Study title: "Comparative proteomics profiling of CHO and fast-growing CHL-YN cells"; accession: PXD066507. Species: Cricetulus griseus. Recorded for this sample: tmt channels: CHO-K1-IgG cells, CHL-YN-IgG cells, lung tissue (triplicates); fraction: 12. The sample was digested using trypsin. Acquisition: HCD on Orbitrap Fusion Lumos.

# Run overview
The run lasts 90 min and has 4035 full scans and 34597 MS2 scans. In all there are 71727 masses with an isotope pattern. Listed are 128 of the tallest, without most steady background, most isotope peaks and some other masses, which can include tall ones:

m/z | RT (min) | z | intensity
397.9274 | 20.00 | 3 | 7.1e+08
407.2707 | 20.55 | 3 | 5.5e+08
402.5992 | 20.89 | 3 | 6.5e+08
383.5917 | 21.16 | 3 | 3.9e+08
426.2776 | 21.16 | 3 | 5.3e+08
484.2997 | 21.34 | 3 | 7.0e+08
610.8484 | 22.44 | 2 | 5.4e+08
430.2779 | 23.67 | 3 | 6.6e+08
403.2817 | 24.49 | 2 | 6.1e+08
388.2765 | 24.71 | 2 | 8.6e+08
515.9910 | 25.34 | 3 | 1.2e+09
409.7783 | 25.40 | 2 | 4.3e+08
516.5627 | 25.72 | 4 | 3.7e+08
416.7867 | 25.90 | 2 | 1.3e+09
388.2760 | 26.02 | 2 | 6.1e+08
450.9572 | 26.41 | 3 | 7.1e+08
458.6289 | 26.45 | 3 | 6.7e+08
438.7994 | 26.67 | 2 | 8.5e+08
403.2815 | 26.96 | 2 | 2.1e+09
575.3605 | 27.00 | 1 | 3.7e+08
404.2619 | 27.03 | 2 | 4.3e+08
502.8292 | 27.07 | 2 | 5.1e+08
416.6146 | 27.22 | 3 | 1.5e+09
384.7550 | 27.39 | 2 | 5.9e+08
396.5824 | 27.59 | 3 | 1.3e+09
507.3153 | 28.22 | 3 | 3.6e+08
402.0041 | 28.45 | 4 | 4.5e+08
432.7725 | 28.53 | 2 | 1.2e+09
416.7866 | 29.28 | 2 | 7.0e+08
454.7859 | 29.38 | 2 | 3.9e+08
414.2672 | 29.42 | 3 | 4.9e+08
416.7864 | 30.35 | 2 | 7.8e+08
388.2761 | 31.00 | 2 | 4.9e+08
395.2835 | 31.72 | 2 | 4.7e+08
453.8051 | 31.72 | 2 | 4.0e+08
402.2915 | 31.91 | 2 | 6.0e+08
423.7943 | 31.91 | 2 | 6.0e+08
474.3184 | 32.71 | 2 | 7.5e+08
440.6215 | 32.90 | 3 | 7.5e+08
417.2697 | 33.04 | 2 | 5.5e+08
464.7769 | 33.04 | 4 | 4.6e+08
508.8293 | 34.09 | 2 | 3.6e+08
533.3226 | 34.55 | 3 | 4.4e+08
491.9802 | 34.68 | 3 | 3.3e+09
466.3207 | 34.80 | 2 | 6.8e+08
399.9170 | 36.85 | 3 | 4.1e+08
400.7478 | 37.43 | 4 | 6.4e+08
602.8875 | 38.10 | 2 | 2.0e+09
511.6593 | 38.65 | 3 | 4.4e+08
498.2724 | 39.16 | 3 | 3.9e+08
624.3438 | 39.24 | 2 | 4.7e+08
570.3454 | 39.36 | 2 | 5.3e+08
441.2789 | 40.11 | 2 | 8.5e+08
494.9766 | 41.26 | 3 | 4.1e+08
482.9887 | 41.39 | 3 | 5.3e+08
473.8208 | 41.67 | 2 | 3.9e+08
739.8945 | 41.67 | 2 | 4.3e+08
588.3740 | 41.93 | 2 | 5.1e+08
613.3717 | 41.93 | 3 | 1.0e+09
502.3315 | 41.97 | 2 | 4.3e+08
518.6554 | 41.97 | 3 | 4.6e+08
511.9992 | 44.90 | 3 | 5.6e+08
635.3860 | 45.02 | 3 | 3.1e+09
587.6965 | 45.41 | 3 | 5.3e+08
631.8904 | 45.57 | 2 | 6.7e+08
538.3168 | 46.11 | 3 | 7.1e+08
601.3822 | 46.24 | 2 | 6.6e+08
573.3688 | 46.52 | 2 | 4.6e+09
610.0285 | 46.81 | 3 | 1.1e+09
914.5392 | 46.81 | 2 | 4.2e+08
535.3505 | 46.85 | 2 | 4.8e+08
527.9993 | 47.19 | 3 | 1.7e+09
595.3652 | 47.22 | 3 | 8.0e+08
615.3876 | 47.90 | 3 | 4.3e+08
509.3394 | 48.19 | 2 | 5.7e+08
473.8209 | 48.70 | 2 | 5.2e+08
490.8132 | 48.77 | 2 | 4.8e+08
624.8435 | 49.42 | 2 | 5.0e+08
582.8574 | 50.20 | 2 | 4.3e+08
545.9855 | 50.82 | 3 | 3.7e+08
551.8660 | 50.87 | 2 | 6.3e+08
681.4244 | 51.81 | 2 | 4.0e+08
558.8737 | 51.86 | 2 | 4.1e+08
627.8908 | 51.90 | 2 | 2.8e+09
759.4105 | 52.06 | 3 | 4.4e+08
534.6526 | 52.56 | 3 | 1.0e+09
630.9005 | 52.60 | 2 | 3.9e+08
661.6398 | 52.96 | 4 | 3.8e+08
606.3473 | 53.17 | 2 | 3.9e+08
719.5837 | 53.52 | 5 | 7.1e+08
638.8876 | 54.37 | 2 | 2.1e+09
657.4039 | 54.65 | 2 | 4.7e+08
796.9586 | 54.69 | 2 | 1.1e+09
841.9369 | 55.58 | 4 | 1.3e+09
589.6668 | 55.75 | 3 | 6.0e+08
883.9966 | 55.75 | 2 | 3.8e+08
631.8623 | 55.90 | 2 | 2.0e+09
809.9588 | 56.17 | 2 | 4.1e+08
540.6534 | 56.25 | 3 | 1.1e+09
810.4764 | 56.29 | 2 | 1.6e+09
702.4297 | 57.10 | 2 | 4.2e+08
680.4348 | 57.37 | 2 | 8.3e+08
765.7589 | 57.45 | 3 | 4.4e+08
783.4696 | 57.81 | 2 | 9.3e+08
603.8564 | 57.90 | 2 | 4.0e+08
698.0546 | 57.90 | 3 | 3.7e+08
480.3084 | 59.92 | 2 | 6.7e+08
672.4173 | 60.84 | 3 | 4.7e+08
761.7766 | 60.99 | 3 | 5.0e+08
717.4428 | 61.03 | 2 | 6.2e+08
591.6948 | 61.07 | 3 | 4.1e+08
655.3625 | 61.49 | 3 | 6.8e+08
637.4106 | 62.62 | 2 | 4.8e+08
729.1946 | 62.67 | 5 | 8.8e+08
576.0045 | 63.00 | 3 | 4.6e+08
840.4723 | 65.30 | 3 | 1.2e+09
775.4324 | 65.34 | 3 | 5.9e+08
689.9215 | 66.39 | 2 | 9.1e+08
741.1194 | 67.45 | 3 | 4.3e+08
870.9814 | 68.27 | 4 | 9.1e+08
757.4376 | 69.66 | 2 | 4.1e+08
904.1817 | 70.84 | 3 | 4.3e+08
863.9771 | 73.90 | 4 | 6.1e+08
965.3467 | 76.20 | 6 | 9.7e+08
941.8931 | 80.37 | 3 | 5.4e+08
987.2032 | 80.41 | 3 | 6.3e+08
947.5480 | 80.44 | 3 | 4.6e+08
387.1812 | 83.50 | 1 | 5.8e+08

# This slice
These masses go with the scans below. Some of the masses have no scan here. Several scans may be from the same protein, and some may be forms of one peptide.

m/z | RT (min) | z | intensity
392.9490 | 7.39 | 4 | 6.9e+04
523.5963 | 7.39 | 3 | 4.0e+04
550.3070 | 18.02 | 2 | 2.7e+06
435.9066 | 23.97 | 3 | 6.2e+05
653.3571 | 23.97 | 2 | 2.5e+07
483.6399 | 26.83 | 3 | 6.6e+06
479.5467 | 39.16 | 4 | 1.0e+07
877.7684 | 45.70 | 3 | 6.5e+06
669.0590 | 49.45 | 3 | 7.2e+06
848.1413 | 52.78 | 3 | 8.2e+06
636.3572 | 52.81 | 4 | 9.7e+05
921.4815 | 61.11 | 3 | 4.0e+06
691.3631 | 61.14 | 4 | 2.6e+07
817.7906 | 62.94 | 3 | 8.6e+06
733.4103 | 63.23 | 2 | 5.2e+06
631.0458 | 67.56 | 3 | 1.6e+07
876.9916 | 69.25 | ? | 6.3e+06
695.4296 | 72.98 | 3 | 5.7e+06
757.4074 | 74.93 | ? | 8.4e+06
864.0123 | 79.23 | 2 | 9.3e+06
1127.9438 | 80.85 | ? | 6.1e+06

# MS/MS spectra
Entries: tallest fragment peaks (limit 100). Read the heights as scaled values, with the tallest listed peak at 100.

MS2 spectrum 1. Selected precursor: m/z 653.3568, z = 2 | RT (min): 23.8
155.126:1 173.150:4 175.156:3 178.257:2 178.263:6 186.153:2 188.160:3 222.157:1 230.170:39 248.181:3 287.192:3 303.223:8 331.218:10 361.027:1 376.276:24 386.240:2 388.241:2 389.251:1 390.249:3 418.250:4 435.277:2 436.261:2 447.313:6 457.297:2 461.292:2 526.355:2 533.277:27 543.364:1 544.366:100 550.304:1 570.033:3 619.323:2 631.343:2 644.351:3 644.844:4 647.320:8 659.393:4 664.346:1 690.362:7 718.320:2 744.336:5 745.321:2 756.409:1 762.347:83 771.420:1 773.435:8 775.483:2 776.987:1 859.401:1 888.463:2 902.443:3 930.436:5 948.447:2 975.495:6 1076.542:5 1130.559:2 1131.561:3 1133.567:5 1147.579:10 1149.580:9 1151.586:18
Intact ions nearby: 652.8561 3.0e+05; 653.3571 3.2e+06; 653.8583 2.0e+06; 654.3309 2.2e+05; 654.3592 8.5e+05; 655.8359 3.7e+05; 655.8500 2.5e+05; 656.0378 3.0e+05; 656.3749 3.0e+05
Fragment matches: y1 +K[TMT6plex] 376.276; y2 +A 447.313; y3 +P 544.366; y4 +D 659.393; y5 +N 773.435; y6 +D 888.463; y7 +S 975.495; b1 +[TMT6plex]-T 331.218; b2 +S 418.250; b3 +D 533.277; b4 +N 647.320; b5 +D 762.347; b6 +P 859.401; b7 +A 930.436; y3-H2O 526.355; y5-NH3 756.409; b5-H2O 744.336; b5-NH3 745.321; a1 303.223; a4 619.323; a7 902.443; precursor-H2O^2 644.351; precursor-NH3^2 644.844; intact tag 230.170
Peptide call: [TMT6plex]-TSDNDPAK[TMT6plex] (99%)
From: Small ribosomal subunit protein mS29 (Dap3, G3HC35)

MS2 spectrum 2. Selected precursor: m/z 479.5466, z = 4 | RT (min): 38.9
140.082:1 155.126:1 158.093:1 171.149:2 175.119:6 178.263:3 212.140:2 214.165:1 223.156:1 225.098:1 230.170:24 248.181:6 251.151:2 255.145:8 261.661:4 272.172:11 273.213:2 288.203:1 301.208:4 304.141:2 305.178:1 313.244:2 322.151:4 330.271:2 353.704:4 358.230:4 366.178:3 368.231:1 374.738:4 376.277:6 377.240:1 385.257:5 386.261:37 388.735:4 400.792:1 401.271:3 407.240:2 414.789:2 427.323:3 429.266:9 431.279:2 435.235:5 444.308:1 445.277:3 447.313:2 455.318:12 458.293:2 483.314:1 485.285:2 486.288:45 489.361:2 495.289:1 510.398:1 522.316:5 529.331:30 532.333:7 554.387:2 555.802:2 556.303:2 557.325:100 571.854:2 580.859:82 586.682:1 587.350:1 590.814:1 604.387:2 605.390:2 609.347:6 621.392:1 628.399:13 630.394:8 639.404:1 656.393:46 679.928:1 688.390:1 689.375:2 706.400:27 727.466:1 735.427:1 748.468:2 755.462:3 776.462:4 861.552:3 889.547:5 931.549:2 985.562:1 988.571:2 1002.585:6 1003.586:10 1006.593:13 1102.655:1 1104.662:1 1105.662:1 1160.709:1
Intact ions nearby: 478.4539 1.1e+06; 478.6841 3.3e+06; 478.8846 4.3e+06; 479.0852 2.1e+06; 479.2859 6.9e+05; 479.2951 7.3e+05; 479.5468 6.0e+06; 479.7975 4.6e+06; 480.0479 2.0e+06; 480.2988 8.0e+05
Fragment matches: y1 +R 175.119; y2 +P 272.172; y3 +L 385.257; y4 +H 522.316; y4^2 261.661; y5 +S 609.347; y5^2 305.178; y6 +P 706.400; y6^2 353.704; y7^2 +K[TMT6plex] 532.333; y8 +P 1160.709; y8^2 580.859; y9^2 +V 630.394; y10^2 +V 679.928; b1 +[TMT6plex]-A 301.208; b2 +G 358.230; b3 +A 429.266; b4 +G 486.288; b5 +A 557.325; b6 +V 656.393; b7 +V 755.462; b9^2 +PK[TMT6plex] 605.390; y1-NH3 158.093; y2-NH3 255.145; y3-NH3 368.231; y6-H2O 688.390; y6-NH3 689.375; y8-H2O^2 571.854; y9-H2O^2 621.392; a1 273.213; a3 401.271; a4 458.293; a5 529.331; a6 628.399; a7 727.466; internal HL-CO 223.156; internal SH 225.098; internal HL 251.151; internal PSH-H2O 304.141; internal PSH 322.151; internal PK[TMT6plex]-CO 427.323; internal PSHL 435.235; internal PK[TMT6plex] 455.318; internal VPK[TMT6plex] 554.387; internal PK[TMT6plex]PS 639.404; internal PK[TMT6plex]PSH 776.462; internal PK[TMT6plex]PSHL 889.547; intact tag 230.170
Peptide call: [TMT6plex]-AGAGAVVPK[TMT6plex]PSHLPR (99%)
From: NADH dehydrogenase [ubiquinone] iron-sulfur protein 7, mitochondrial (H671_5g15035, A0A061HYL6)

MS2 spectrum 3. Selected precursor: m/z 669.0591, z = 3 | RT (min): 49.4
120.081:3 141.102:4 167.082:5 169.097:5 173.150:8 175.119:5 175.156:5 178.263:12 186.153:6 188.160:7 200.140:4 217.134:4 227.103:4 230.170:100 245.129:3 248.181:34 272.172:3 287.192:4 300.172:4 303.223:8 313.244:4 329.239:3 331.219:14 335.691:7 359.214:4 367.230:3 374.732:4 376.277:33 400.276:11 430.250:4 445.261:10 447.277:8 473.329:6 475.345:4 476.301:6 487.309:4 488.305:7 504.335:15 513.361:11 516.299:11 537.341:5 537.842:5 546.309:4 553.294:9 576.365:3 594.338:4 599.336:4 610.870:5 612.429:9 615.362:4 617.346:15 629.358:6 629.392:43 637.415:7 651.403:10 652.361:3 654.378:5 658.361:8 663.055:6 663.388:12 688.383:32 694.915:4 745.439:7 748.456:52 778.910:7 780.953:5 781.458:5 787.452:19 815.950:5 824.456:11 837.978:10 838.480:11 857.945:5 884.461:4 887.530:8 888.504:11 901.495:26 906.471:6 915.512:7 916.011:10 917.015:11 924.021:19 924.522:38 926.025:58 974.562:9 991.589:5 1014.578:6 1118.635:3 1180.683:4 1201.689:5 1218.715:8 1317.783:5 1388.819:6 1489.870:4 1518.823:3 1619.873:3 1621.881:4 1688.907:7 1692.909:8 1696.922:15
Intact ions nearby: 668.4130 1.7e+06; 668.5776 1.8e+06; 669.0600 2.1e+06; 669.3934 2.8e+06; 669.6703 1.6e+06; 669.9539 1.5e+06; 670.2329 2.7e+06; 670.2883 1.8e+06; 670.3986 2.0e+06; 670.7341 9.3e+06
Fragment matches: y1 +K[TMT6plex] 376.277; y2 +Q 504.335; y3 +F 651.403; y4 +P 748.456; y4^2 374.732; y6 +SR 991.589; y8 +NI 1218.715; y9 +V 1317.783; y10 +A 1388.819; y10^2 694.915; y11 +T 1489.870; y11^2 745.439; y12^2 +A 780.953; y13^2 +N 837.978; b1 +[TMT6plex]-T 331.219; b2 +N 445.261; b3 +A 516.299; b4 +T 617.346; b5 +A 688.383; b6 +V 787.452; b7 +N 901.495; b8 +I 1014.578; b10^2 +SR 629.358; y2-NH3 487.309; y5-NH3 887.530; y6-NH3 974.562; y8-NH3 1201.689; b4-H2O 599.336; b7-NH3 884.461; a1 303.223; a3 488.305; precursor-H2O^3 663.055; precursor-NH3^3 663.388; imm. F 120.081; intact tag 230.170; y12^2 isotope 781.458; y13^2 isotope 838.480
Peptide call: [TMT6plex]-TNATAVNISRPFQK[TMT6plex] (99%)
From: La-related protein 4 isoform X2 (Larp4, A0A9J7JC52)

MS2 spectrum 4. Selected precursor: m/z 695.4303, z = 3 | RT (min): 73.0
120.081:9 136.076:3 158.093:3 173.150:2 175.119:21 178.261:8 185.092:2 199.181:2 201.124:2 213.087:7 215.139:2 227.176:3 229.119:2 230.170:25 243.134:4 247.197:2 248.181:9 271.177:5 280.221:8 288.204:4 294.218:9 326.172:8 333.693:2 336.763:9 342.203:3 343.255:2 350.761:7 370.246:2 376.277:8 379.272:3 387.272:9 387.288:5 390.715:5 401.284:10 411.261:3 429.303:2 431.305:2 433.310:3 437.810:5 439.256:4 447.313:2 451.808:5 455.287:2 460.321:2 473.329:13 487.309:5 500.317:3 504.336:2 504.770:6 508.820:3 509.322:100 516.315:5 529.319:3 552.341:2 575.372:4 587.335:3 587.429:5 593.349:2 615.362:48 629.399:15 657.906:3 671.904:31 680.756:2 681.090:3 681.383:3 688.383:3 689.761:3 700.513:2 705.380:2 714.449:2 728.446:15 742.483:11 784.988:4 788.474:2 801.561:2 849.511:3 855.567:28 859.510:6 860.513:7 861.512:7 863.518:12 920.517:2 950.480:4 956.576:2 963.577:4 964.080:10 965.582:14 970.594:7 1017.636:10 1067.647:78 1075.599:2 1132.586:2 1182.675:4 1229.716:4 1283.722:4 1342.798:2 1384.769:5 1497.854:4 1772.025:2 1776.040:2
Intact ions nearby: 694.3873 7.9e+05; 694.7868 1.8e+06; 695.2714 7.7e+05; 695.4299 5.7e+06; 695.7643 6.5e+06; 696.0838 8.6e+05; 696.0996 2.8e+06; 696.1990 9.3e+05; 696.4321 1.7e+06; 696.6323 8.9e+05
Fragment matches: y1 +R 175.119; y2 +L 288.204; y3 +V 387.272; y4 +E 516.315; y5 +L 629.399; y6 +I 742.483; y7 +L 855.567; y8 +D 970.594; y9 +P 1067.647; y10 +D 1182.675; y11 +T 1283.722; y12 +T 1384.769; y13 +L 1497.854; b1 +[TMT6plex]-K[TMT6plex] 587.429; b1^2 294.218; b2 +L 700.513; b2^2 350.761; b3 +T 801.561; b3^2 401.284; b4^2 +T 451.808; b5 +D 1017.636; b5^2 509.322; b7 +PD 1229.716; b7^2 615.362; b8 +L 1342.798; b8^2 671.904; b9^2 +I 728.446; b10^2 +L 784.988; b11^2 +E 849.511; y1-NH3 158.093; y2-NH3 271.177; y3-NH3 370.246; b5-H2O^2 500.317; precursor-NH3^3 689.761; internal DP-CO 185.092; internal LI-CO 199.181; internal DL-CO 201.124; internal DP 213.087; internal LT 215.139; internal LI 227.176; internal DL 229.119; internal LE 243.134; internal PDL 326.172; internal DLI 342.203; internal PDLI 439.256; internal DLIL 455.287; internal PDLIL 552.341; internal PDLILE 681.383; intact tag 230.170
Peptide call: [TMT6plex]-K[TMT6plex]LTTDPDLILEVLR (99%)
From: La-related protein 4 isoform X2 (Larp4, A0A9J7JC52)

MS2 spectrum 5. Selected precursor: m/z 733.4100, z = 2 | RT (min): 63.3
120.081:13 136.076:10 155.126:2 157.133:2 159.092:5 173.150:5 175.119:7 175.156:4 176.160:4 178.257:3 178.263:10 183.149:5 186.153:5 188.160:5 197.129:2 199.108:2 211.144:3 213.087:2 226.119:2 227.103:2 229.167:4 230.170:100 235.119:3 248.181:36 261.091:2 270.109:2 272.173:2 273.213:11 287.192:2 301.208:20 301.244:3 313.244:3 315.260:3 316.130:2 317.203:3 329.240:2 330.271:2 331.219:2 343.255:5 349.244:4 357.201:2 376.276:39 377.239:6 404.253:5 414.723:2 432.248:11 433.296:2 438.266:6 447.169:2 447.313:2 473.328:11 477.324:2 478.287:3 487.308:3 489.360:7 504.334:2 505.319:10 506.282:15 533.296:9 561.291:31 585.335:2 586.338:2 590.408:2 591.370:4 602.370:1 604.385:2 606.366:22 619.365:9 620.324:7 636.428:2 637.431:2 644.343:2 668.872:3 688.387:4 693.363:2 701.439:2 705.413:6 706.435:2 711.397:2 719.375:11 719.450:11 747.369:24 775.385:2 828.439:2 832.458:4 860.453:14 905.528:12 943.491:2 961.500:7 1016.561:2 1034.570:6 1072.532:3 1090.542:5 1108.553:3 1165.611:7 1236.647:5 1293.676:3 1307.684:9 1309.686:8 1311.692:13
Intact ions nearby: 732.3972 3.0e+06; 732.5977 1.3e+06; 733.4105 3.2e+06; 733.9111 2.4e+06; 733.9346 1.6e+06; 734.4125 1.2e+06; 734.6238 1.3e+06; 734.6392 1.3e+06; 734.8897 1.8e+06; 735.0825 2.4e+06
Fragment matches: y1 +K[TMT6plex] 376.276; y2 +E 505.319; y3 +T 606.366; y4 +I 719.450; y5 +W 905.528; y6 +E 1034.570; y7 +M 1165.611; b1 +[TMT6plex]-A 301.208; b2 +M 432.248; b3 +E 561.291; b4 +W 747.369; b5 +I 860.453; b6 +T 961.500; b7 +E 1090.542; y2-H2O 487.308; y4-H2O 701.439; y6-H2O 1016.561; b6-H2O 943.491; b7-H2O 1072.532; a1 273.213; a2 404.253; a3 533.296; a4 719.375; a5 832.458; internal MEW 447.169; imm. W 159.092; intact tag 230.170
Peptide call: [TMT6plex]-AMEWITEK[TMT6plex] (99%)
From: 6-phosphofructokinase (H671_3g9260, A0A061I9H2)

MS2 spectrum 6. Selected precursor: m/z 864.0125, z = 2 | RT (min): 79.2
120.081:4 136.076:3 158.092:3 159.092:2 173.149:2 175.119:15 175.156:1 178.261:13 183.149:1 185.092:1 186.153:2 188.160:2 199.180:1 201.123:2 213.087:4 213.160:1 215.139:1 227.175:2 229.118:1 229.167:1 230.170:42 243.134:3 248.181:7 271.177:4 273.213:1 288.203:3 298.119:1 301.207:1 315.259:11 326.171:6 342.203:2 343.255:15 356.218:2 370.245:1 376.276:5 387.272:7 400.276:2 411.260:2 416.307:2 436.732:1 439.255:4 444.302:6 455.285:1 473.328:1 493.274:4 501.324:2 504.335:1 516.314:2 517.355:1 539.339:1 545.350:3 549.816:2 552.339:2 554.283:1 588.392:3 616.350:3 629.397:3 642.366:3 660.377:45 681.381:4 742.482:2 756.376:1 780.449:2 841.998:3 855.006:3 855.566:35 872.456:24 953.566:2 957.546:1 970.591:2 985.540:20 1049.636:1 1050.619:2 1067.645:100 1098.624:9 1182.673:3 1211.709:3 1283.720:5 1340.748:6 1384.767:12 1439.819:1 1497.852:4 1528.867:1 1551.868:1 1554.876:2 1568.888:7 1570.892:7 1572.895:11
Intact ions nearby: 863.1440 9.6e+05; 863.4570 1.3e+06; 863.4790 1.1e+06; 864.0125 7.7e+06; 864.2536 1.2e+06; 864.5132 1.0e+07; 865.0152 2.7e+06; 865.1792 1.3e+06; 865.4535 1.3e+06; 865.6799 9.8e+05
Relative to scan 4, the neutral mass is about 357.26 Da lighter. Shared peaks include that scan's y5, y6, y7, y8, y9, y10, y11 and y12. Moved by the same mass: scan 4's b2 to 343.255 (b1 here), b3 to 444.302 (b2 here), b5 to 660.377 (b4 here), b7 to 872.456 (b6 here), b8 to 985.540 (b7 here).
Fragment matches: y1 +R 175.119; y2 +L 288.203; y3 +V 387.272; y4 +E 516.314; y5 +L 629.397; y6 +I 742.482; y7 +L 855.566; y8 +D 970.591; y9 +P 1067.645; y10 +D 1182.673; y11 +T 1283.720; y11^2 642.366; y12 +T 1384.767; b1 +[TMT6plex]-L 343.255; b2 +T 444.302; b3 +T 545.350; b4 +D 660.377; b6 +PD 872.456; b7 +L 985.540; b8 +I 1098.624; b9 +L 1211.709; b10 +E 1340.748; b11 +V 1439.819; y1-NH3 158.092; y2-NH3 271.177; y3-NH3 370.245; y8-NH3 953.566; y9-H2O 1049.636; y9-NH3 1050.619; a1 315.259; a2 416.307; a3 517.355; a7 957.546; precursor-H2O^2 855.006; internal DP-CO 185.092; internal LI-CO 199.180; internal DL-CO 201.123; internal DP 213.087; internal VL 213.160; internal LE-CO 215.139; internal LI 227.175; internal DL 229.118; internal LE 243.134; internal PDL 326.171; internal DLI 342.203; internal ILE 356.218; internal PDLI 439.255; internal DLIL 455.285; internal PDLIL 552.339; internal PDLILE 681.381; intact tag 230.170
Peptide call: [TMT6plex]-LTTDPDLILEVLR (99%)
From: La-related protein 4 isoform X2 (Larp4, A0A9J7JC52)

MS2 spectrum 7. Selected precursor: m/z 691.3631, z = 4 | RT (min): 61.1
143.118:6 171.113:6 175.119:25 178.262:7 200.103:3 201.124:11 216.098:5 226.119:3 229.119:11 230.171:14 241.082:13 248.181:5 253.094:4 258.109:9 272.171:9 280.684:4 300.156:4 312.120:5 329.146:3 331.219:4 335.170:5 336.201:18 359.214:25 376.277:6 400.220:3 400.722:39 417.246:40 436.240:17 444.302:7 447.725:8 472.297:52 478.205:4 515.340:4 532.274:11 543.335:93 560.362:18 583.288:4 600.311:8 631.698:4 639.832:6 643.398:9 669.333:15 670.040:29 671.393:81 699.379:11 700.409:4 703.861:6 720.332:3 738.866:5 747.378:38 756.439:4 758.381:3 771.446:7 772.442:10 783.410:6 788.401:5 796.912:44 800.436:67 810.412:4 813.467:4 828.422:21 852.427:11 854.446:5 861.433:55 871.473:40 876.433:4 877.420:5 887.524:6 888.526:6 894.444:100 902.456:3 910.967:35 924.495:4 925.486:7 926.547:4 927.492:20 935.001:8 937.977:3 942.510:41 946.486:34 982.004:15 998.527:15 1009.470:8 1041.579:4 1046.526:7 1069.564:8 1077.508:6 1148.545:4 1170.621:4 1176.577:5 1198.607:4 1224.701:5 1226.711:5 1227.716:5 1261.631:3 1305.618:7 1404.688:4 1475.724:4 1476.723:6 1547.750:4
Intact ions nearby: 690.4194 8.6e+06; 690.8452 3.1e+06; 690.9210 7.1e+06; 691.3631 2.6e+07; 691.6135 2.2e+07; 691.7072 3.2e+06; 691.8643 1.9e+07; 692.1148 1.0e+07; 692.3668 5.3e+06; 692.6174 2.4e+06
Fragment matches: y1 +R 175.119; y3 +LE 417.246; y4 +D 532.274; y5 +H 669.333; y5^2 335.170; y7 +PQ 894.444; y7^2 447.725; y8 +D 1009.470; y9^2 +R 583.288; y10^2 +L 639.832; y11^2 +Q 703.861; y12^2 +S 747.378; y13^2 +V 796.912; y14^2 +E 861.433; y15^2 +V 910.967; y16^2 +A 946.486; y17^2 +A 982.004; y18^2 +E 1046.526; b1 +[TMT6plex]-E 359.214; b2 +I 472.297; b3 +A 543.335; b4 +Q 671.393; b5 +E 800.436; b6 +A 871.473; b7 +A 942.510; b8 +V 1041.579; b9 +E 1170.621; b15^2 935.001; y3-NH3 400.220; y7-H2O 876.433; y7-NH3 877.420; y9-NH3 1148.545; y10-NH3 1261.631; y12-H2O 1475.724; y12-NH3 1476.723; y12-NH3^2 738.866; y13-NH3^2 788.401; y14-H2O^2 852.427; y15-NH3^2 902.456; y16-NH3^2 937.977; b5-NH3 783.410; b6-NH3 854.446; b7-H2O 924.495; b7-NH3 925.486; a1 331.219; a2 444.302; a3 515.340; a4 643.398; a5 772.442; internal AV-CO 143.118; internal AV 171.113; internal AQ 200.103; internal VE-CO 201.124; internal SQ 216.098; internal PQ 226.119; internal VE 229.119; internal HD 253.094; internal QE 258.109; internal AVE 300.156; internal AQE 329.146; internal DPQH 478.205; internal PQHDLE 720.332; intact tag 230.171
Peptide call: [TMT6plex]-EIAQEAAVEVSQLRDPQHDLER (99%)
From: Cytochrome b-c1 complex subunit Rieske, mitochondrial (LOC100759002, A0A8C2LKR8)

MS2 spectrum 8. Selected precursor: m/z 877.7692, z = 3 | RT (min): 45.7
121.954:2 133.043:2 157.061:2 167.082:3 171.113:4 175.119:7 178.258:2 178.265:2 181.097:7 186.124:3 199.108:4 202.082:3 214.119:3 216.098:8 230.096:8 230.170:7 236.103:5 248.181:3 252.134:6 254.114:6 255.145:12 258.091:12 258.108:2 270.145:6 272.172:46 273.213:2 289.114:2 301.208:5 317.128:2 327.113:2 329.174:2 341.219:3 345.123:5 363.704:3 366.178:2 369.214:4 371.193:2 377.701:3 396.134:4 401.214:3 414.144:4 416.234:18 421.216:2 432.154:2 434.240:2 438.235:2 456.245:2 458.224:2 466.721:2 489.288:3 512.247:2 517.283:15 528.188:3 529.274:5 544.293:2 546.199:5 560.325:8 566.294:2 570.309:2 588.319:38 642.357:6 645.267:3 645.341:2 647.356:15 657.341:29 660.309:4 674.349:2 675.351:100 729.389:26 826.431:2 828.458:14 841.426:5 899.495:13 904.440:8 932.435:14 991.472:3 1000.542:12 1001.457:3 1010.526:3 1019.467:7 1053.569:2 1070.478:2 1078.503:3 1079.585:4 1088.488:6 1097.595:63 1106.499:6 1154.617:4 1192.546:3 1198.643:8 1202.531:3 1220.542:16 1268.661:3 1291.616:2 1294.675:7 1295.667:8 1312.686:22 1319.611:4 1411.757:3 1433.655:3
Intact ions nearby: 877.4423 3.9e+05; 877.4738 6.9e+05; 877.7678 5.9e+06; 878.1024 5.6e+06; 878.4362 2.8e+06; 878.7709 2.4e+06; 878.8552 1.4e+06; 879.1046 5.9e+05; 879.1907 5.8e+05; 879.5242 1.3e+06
Fragment matches: y1 +R 175.119; y2 +P 272.172; y3 +E 401.214; y4 +Q 529.274; y5 +L 642.357; y6 +S 729.389; y7 +V 828.458; y8 +A 899.495; y9 +T 1000.542; y10 +P 1097.595; y11 +T 1198.643; y12 +N 1312.686; y13 +V 1411.757; b1 +[TMT6plex]-A 301.208; b2 +D 416.234; b3 +T 517.283; b4 +A 588.319; b5 +S 675.351; b7 +PC[Carbamidomethyl] 932.435; b8 +S 1019.467; b9 +S 1106.499; b10 +N 1220.542; b11 +V 1319.611; b12 +N 1433.655; y2-NH3 255.145; y4-NH3 512.247; y10-H2O 1079.585; y12-H2O 1294.675; y12-NH3 1295.667; y16-H2O^2 841.426; b4-H2O 570.309; b5-H2O 657.341; b8-H2O 1001.457; b9-H2O 1088.488; b10-H2O 1202.531; a1 273.213; a3 489.288; a4 560.325; a5 647.356; a7 904.440; a8 991.472; a9 1078.503; a10 1192.546; a11 1291.616; internal AV 171.113; internal TP-H2O 181.097; internal NV-CO 186.124; internal TP 199.108; internal SN 202.082; internal NV 214.119; internal NT 216.098; internal PC[Carbamidomethyl]-CO 230.096; internal PTA-H2O 252.134; internal PC[Carbamidomethyl] 258.091; internal QE 258.108; internal PTA 270.145; internal SSN 289.114; internal SPC[Carbamidomethyl]-H2O 327.113; internal SPC[Carbamidomethyl] 345.123; internal PTAV 369.214; internal LQE 371.193; internal SPC[Carbamidomethyl]S 432.154; internal PTAVS 456.245; internal SLQE 458.224; internal PC[Carbamidomethyl]SSN 546.199; internal PC[Carbamidomethyl]SSNV 645.267; imm. C(cam) 133.043; intact tag 230.170
Peptide call: [TMT6plex]-ADTASPC[Carbamidomethyl]SSNVNTPTAVSLQEPR (99%)
From: La-related protein 4 isoform X2 (Larp4, A0A9J7JC52)

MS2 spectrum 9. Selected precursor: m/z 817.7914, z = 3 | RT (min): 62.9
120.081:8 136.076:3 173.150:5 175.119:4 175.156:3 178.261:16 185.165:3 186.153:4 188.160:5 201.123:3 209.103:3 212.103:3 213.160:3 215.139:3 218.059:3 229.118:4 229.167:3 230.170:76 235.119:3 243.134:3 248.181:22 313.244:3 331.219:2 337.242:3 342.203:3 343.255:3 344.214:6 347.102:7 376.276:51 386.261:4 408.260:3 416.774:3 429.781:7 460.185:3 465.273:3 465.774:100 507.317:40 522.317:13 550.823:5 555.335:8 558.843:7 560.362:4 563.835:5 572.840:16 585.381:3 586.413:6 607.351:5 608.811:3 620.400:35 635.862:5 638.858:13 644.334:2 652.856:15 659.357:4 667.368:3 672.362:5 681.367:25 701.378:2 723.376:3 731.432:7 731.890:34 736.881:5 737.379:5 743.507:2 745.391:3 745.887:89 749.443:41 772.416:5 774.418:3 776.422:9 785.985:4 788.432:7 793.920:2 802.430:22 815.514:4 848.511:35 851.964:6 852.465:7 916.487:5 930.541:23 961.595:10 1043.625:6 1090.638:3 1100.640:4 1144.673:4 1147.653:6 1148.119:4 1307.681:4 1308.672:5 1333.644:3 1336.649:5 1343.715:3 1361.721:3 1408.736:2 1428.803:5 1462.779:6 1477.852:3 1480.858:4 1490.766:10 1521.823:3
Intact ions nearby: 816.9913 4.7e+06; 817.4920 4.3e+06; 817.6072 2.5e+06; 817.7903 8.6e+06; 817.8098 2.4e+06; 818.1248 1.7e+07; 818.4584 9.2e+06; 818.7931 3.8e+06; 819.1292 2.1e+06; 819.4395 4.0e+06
Fragment matches: y1 +K[TMT6plex] 376.276; y2 +M 507.317; y3 +L 620.400; y4 +E 749.443; y5 +V 848.511; y6 +I 961.595; y7 +E 1090.638; y8 +G 1147.653; y9 +C[Carbamidomethyl] 1307.681; y10 +T 1408.736; y11 +L 1521.823; b1 +[TMT6plex]-N 344.214; b3 +K[TMT6plex]N 815.514; b3^2 408.260; b4 +D 930.541; b4^2 465.774; b5 +L 1043.625; b5^2 522.317; b6 +T 1144.673; b6^2 572.840; b7^2 +C[Carbamidomethyl] 652.856; b8 +G 1361.721; b8^2 681.367; b9 +E 1490.766; b9^2 745.887; b10^2 +I 802.430; b11^2 +V 851.964; b12^2 +E 916.487; y4-H2O 731.432; b6-H2O^2 563.835; b8-H2O 1343.715; b8-H2O^2 672.362; b9-H2O^2 736.881; b9-NH3^2 737.379; b10-NH3^2 793.920; a9 1462.779; internal IV-CO 185.165; internal DL-CO 201.123; internal IV 213.160; internal LT 215.139; internal C[Carbamidomethyl]G 218.059; internal DL 229.118; internal EI 243.134; internal EIV 342.203; internal C[Carbamidomethyl]GE 347.102; internal C[Carbamidomethyl]GEI 460.185; intact tag 230.170; b11^2 isotope 852.465
Peptide call: [TMT6plex]-NK[TMT6plex]NDLTC[Carbamidomethyl]GEIVELMK[TMT6plex] (99%)
From: Caspase-3 (CASP 3, C4PFX6)

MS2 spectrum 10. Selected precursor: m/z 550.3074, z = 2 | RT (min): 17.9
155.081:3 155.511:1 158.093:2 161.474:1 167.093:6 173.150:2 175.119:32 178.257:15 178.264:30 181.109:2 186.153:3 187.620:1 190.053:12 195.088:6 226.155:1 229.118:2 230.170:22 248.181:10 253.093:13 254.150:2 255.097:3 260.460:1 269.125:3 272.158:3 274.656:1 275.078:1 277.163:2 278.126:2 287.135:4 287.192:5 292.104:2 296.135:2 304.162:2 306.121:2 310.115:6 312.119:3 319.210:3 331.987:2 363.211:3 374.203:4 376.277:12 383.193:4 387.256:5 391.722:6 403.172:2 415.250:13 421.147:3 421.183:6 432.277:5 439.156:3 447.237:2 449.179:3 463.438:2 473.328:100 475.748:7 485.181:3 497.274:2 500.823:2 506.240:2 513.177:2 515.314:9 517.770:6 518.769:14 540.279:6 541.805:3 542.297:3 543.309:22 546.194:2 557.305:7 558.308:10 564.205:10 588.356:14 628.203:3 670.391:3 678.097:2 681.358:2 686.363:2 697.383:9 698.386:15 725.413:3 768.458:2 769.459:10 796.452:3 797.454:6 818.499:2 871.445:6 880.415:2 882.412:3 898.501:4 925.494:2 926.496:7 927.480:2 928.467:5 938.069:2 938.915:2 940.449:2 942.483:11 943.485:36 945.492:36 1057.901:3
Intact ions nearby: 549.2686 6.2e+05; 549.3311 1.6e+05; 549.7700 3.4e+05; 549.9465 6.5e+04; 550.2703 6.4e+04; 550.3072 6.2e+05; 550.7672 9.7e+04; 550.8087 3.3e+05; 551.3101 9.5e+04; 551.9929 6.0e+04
Fragment matches: y1 +R 175.119; y2 +E 304.162; y5 +PGV 557.305; b1 +[TMT6plex]-G 287.192; b2 +Q 415.250; b3 +Q 543.309; b5 +PG 697.383; b6 +V 796.452; b7 +E 925.494; y1-NH3 158.093; y2-NH3 287.135; y5-NH3 540.279; a2 387.256; a3 515.314; a6 768.458; intact tag 230.170
Peptide call: [TMT6plex]-GQQPGVER (98%)
From: Sphingosine-1-phosphate phosphatase 1 (Sgpp1, A0A8C2LER7)

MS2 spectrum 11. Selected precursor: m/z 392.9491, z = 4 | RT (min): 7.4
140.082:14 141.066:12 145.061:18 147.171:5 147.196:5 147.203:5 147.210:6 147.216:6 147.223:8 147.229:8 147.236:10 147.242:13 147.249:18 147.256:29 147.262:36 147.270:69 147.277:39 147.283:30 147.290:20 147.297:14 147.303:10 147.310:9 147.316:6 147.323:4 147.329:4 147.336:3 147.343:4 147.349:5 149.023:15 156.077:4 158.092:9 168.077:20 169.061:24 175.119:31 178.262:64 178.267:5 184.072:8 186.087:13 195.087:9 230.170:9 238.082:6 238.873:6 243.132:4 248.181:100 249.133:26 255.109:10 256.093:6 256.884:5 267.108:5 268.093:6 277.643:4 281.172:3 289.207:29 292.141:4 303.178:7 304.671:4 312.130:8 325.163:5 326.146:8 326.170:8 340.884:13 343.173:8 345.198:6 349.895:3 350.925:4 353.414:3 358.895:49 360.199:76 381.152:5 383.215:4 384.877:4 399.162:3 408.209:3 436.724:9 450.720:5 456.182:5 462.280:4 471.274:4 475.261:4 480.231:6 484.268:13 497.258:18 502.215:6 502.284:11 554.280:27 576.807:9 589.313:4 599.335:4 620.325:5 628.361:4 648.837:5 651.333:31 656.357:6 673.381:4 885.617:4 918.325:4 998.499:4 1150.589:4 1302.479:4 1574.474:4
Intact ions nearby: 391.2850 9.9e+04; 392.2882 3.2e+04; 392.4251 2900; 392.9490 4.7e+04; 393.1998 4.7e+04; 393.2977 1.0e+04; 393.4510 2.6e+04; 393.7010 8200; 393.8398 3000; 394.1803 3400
Fragment matches: y1 +R 175.119; y2 +Q 303.178; y3 +G 360.199; y4 +H 497.258; y4^2 249.133; y5 +G 554.280; y5^2 277.643; y6 +P 651.333; y6^2 326.170; b3 +[TMT6plex]-QGS 502.284; y1-NH3 158.092; y3-NH3 343.173; y4-NH3 480.231; b3-H2O 484.268; internal PGH 292.141; intact tag 230.170
Peptide call: [TMT6plex]-QGSGSGQSPGHGQR (99%)
From: Hornerin (HRNR, Q86YZ3, Homo sapiens), a common contaminant

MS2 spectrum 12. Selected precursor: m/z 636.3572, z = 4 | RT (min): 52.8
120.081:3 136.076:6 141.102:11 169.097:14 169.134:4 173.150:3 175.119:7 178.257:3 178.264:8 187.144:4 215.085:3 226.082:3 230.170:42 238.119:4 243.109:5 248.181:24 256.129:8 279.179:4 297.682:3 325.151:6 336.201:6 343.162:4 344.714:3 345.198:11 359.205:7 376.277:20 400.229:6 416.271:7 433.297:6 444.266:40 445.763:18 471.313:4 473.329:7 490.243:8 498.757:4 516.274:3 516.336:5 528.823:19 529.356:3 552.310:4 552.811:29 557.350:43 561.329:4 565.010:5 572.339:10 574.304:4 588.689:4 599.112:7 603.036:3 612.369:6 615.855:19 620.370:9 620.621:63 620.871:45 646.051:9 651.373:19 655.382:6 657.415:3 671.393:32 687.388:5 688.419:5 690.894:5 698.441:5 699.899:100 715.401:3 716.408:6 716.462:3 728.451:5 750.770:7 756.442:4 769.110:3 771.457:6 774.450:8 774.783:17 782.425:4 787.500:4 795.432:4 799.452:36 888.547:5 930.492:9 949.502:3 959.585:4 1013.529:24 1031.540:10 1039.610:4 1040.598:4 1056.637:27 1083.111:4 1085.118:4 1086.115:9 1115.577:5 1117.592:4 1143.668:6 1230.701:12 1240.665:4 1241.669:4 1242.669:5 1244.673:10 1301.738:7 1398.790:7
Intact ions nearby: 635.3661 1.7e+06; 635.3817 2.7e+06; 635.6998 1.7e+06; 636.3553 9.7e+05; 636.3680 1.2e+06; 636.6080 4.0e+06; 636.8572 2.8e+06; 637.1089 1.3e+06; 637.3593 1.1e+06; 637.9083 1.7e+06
Fragment matches: y1 +R 175.119; y3 +PS 359.205; y4 +K[TMT6plex] 716.462; y5 +A 787.500; y6 +T 888.547; y7 +A 959.585; y8 +P 1056.637; y8^2 528.823; y9 +S 1143.668; y9^2 572.339; y10 +S 1230.701; y10^2 615.855; y11 +A 1301.738; y11^2 651.373; y12 +P 1398.790; y12^2 699.899; y13^2 +I 756.442; b1 +[TMT6plex]-D 345.198; b2 +V 444.266; b3 +I 557.350; b4 +N 671.393; b5 +Q 799.452; b6 +M 930.492; b7 +T 1031.540; b9 +IP 1241.669; y8-NH3 1039.610; y12-H2O^2 690.894; b5-NH3 782.425; b7-H2O 1013.529; a2 416.271; a3 529.356; a5 771.457; internal PA-CO 141.102; internal PA 169.097; internal PAS-H2O 238.119; internal NQ 243.109; internal PAS 256.129; internal PASS 343.162; internal PATAK[TMT6plex] 698.441; intact tag 230.170; b9 isotope 1242.669
Peptide call: [TMT6plex]-DVINQMTIPASSPATAK[TMT6plex]PSR (99%)
From: La-related protein 4 isoform X2 (Larp4, A0A9J7JC52)

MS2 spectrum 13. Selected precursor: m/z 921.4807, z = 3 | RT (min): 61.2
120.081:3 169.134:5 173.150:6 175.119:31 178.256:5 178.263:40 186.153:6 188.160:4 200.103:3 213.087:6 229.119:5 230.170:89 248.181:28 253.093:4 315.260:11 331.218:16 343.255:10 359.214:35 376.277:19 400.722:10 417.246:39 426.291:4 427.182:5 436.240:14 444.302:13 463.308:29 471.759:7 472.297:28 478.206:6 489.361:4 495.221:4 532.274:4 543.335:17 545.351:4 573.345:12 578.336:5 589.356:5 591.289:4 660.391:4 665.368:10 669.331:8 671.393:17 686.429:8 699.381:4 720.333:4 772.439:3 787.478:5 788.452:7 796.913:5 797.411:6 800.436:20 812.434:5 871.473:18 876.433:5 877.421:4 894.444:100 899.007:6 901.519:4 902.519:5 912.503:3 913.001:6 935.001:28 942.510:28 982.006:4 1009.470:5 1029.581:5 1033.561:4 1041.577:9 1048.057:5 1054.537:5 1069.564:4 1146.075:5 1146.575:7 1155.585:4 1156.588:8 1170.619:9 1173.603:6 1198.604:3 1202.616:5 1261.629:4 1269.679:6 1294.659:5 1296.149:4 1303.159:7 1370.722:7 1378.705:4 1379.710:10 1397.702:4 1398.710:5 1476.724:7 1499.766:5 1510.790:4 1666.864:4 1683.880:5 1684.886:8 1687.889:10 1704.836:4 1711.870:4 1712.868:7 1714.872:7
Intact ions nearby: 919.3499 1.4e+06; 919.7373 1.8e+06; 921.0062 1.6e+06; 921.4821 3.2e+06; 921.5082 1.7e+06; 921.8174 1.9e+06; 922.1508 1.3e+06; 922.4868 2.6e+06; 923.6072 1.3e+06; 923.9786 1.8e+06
Same neutral mass as scan 7, in a different charge state and at about the same time. Shared peaks include that scan's y1, y3, y4, y5, y7, y8, y13^2 and y17^2.
Fragment matches: y1 +R 175.119; y3 +LE 417.246; y4 +D 532.274; y5 +H 669.331; y7 +PQ 894.444; y8 +D 1009.470; y13^2 796.913; y17^2 982.006; y20^2 +AQE 1146.075; y21^2 +I 1202.616; b1 +[TMT6plex]-E 359.214; b2 +I 472.297; b3 +A 543.335; b4 +Q 671.393; b5 +E 800.436; b6 +A 871.473; b7 +A 942.510; b8 +V 1041.577; b9 +E 1170.619; b10 +V 1269.679; b15^2 935.001; b19^2 1173.603; b21^2 +LE 1294.659; y7-H2O 876.433; y7-NH3 877.421; y10-NH3 1261.629; y12-NH3 1476.724; y14-NH3 1704.836; a1 331.218; a2 444.302; a5 772.439; internal AQ 200.103; internal DP 213.087; internal VE 229.119; internal HD 253.093; internal DPQH 478.206; internal HDLE 495.221; internal PQHDL 591.289; internal PQHDLE 720.333; intact tag 230.170; y13^2 isotope 797.411; y20^2 isotope 1146.575
Peptide call: [TMT6plex]-EIAQEAAVEVSQLRDPQHDLER (99%)
From: Cytochrome b-c1 complex subunit Rieske, mitochondrial (LOC100759002, A0A8C2LKR8)

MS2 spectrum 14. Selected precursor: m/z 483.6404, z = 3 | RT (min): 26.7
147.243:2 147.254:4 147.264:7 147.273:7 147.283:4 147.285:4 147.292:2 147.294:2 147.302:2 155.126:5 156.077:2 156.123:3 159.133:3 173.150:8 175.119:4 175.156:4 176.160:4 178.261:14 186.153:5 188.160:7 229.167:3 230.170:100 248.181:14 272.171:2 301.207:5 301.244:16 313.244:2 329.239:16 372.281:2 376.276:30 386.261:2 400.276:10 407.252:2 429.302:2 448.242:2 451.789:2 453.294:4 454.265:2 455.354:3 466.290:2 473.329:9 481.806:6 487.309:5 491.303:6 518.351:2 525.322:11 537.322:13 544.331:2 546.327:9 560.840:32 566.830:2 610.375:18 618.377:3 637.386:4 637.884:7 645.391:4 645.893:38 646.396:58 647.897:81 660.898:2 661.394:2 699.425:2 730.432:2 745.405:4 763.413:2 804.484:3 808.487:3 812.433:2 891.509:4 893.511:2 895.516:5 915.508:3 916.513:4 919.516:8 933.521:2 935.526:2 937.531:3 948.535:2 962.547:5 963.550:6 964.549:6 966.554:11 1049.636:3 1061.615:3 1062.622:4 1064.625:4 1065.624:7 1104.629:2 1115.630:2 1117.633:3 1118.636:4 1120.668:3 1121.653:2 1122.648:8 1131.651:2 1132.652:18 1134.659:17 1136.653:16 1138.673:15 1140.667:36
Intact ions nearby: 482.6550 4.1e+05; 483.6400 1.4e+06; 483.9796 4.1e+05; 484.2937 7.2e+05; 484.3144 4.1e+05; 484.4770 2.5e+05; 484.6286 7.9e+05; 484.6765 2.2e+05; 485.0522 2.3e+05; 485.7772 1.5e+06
Fragment matches: y1 +K[TMT6plex] 376.276; y2 +D 491.303; y4^2 +GK[TMT6plex] 453.294; y5^2 +G 481.806; y6 +S 1049.636; y6^2 525.322; y7 +A 1120.668; y7^2 560.840; b1 +[TMT6plex]-V 329.239; b2 +A 400.276; b3 +S 487.309; b4 +G 544.331; b7^2 +GK[TMT6plex]D 537.322; a1 301.244; a2 372.281; intact tag 230.170
Peptide call: [TMT6plex]-VASGGK[TMT6plex]DK[TMT6plex] (99%)
From: Notchless protein homolog 1 (Nle1, A0A9J7GD12)

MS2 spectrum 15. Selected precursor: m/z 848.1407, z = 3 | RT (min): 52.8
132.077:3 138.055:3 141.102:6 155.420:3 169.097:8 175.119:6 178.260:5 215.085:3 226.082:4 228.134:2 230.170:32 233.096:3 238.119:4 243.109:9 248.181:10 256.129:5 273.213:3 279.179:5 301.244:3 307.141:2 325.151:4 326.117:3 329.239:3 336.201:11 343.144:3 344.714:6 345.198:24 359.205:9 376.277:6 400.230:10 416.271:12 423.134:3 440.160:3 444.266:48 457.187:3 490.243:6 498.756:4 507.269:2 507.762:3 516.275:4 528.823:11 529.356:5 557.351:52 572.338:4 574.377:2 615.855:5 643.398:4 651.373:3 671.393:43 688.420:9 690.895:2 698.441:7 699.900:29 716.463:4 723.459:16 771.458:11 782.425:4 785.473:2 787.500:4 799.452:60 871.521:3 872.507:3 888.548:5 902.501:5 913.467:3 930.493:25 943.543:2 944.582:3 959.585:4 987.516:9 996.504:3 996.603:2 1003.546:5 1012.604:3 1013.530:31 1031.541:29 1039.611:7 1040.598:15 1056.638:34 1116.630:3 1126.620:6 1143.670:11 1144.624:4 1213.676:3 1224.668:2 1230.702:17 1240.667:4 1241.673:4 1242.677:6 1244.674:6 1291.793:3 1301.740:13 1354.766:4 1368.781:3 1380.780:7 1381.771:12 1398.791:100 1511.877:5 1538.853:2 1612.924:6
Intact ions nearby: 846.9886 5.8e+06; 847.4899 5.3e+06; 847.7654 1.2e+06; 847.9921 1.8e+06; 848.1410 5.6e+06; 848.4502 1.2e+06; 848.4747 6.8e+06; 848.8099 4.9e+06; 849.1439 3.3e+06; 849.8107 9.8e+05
Same neutral mass as scan 12, at another charge and at about the same time. Recurring here: that scan's y9, y9^2, y10, y10^2, y11, y11^2, y12 and y12^2.
Fragment matches: y1 +R 175.119; y3 +PS 359.205; y4 +K[TMT6plex] 716.463; y5 +A 787.500; y6 +T 888.548; y7 +A 959.585; y8 +P 1056.638; y8^2 528.823; y9 +S 1143.670; y9^2 572.338; y10 +S 1230.702; y10^2 615.855; y11 +A 1301.740; y11^2 651.373; y12 +P 1398.791; y12^2 699.900; y13 +I 1511.877; y14 +T 1612.924; b1 +[TMT6plex]-D 345.198; b2 +V 444.266; b3 +I 557.351; b4 +N 671.393; b5 +Q 799.452; b6 +M 930.493; b7 +T 1031.541; b8 +I 1144.624; b9 +P 1241.673; y6-NH3 871.521; y8-NH3 1039.611; y10-NH3 1213.676; y12-H2O 1380.780; y12-NH3 1381.771; y12-H2O^2 690.895; b5-NH3 782.425; b6-NH3 913.467; b7-H2O 1013.530; b8-H2O 1126.620; a2 416.271; a3 529.356; a4 643.398; a5 771.458; a6 902.501; a7 1003.546; a8 1116.630; internal PA-CO 141.102; internal PA 169.097; internal MT-H2O 215.085; internal IN 228.134; internal MT 233.096; internal PAS-H2O 238.119; internal NQ 243.109; internal PAS 256.129; internal PATAK[TMT6plex] 698.441; intact tag 230.170; b9 isotope 1242.677
Peptide call: [TMT6plex]-DVINQMTIPASSPATAK[TMT6plex]PSR (99%)
From: La-related protein 4 isoform X2 (Larp4, A0A9J7JC52)

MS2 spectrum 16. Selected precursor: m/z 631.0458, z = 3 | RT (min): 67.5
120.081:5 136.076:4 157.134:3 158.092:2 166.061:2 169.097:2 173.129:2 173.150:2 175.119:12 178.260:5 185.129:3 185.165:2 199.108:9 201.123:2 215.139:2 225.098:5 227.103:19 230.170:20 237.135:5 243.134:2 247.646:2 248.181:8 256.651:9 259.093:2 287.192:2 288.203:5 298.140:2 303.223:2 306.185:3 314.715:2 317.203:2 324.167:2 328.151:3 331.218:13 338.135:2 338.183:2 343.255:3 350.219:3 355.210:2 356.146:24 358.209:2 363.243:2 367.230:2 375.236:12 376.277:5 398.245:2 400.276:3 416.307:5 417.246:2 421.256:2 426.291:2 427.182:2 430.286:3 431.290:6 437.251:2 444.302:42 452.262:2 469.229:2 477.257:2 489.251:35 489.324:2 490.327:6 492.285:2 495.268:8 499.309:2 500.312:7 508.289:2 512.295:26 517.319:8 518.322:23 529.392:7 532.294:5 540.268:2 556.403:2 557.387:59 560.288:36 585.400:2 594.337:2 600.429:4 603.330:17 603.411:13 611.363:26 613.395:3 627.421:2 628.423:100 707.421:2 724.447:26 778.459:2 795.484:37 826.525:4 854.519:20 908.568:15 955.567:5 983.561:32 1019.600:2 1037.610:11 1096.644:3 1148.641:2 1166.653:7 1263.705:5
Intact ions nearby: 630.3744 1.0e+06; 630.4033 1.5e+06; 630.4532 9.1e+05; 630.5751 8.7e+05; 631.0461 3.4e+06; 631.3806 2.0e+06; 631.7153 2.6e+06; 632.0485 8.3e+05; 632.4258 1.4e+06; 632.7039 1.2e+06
Fragment matches: y1 +R 175.119; y2 +L 288.203; y3 +S 375.236; y4 +H 512.295; y4^2 256.651; y5 +V 611.363; y5^2 306.185; y6 +L 724.447; y7 +A 795.484; y7^2 398.245; y8 +L 908.568; y9 +E 1037.610; y10 +E 1166.653; y11 +P 1263.705; b1 +[TMT6plex]-T 331.218; b2 +L 444.302; b3 +I 557.387; b4 +A 628.423; b6 +PE 854.519; b7 +E 983.561; b8 +L 1096.644; y1-NH3 158.092; y3-NH3 358.209; y4-NH3 495.268; y4-H2O^2 247.646; y5-NH3 594.337; y6-NH3 707.421; y7-NH3 778.459; y9-H2O 1019.600; y10-H2O 1148.641; b2-H2O 426.291; a1 303.223; a2 416.307; a3 529.392; a4 600.429; a6 826.525; a7 955.567; internal IA-CO 157.134; internal AP 169.097; internal SL-CO 173.129; internal IA 185.129; internal PE-CO 199.108; internal SL 201.123; internal EL-CO 215.139; internal HS 225.098; internal PE 227.103; internal VH 237.135; internal EL 243.134; internal EE 259.093; internal APE 298.140; internal VHS 324.167; internal PEE-H2O 338.135; internal HSL 338.183; internal LVH 350.219; internal PEE 356.146; internal ALVH 421.256; internal APEE 427.182; internal LVHS 437.251; internal PEEL 469.229; internal PEELA 540.268; intact tag 230.170
Peptide call: [TMT6plex]-TLIAPEELALVHSLR (99%)
From: Small ribosomal subunit protein mS29 (Dap3, G3HC35)

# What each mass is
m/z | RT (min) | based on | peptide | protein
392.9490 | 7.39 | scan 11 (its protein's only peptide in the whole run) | [TMT6plex]-QGSGSGQSPGHGQR | HRNR of Homo sapiens, a contaminant (rests on one peptide)
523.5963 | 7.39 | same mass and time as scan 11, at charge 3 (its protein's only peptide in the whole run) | [TMT6plex]-QGSGSGQSPGHGQR | HRNR of Homo sapiens, a contaminant (rests on one peptide)
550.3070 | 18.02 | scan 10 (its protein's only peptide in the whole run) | [TMT6plex]-GQQPGVER | Sgpp1 (rests on one peptide)
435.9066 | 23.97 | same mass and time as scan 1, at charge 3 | [TMT6plex]-TSDNDPAK[TMT6plex] | Dap3
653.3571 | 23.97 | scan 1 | [TMT6plex]-TSDNDPAK[TMT6plex] | Dap3
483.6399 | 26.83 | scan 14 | [TMT6plex]-VASGGK[TMT6plex]DK[TMT6plex] | Nle1
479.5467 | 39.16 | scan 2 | [TMT6plex]-AGAGAVVPK[TMT6plex]PSHLPR | NADH dehydrogenase [ubiquinone] iron-sulfur protein 7, mitochondrial (A0A061HYL6)
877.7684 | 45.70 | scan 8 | [TMT6plex]-ADTASPC[Carbamidomethyl]SSNVNTPTAVSLQEPR | Larp4
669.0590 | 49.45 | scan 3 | [TMT6plex]-TNATAVNISRPFQK[TMT6plex] | Larp4
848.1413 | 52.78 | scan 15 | [TMT6plex]-DVINQMTIPASSPATAK[TMT6plex]PSR | Larp4
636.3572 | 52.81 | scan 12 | [TMT6plex]-DVINQMTIPASSPATAK[TMT6plex]PSR | Larp4
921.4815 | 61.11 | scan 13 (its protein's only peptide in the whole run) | [TMT6plex]-EIAQEAAVEVSQLRDPQHDLER | Cytochrome b-c1 complex subunit Rieske, mitochondrial (A0A8C2LKR8) (rests on one peptide)
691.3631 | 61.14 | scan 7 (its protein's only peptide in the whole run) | [TMT6plex]-EIAQEAAVEVSQLRDPQHDLER | Cytochrome b-c1 complex subunit Rieske, mitochondrial (A0A8C2LKR8) (rests on one peptide)
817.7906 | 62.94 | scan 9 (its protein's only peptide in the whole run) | [TMT6plex]-NK[TMT6plex]NDLTC[Carbamidomethyl]GEIVELMK[TMT6plex] | CASP 3 (rests on one peptide)
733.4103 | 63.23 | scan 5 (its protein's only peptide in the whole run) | [TMT6plex]-AMEWITEK[TMT6plex] | 6-phosphofructokinase (A0A061I9H2) (rests on one peptide)
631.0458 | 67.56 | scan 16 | [TMT6plex]-TLIAPEELALVHSLR | Dap3
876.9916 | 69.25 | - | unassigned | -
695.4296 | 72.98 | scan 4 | [TMT6plex]-K[TMT6plex]LTTDPDLILEVLR | Larp4
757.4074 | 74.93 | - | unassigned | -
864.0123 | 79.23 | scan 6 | [TMT6plex]-LTTDPDLILEVLR | Larp4
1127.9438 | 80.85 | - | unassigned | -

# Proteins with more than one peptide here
- Scans 1 and 16: 2 peptides of Small ribosomal subunit protein mS29 (Dap3, G3HC35). These scans cover residues 44-51 and 273-287 of its 391 residues.
- Scans 3, 4, 6, 8, 12 and 15: 5 peptides of La-related protein 4 isoform X2 (Larp4, A0A9J7JC52). These scans cover residues 162-175, 356-369 and 571-613 of its 722 residues.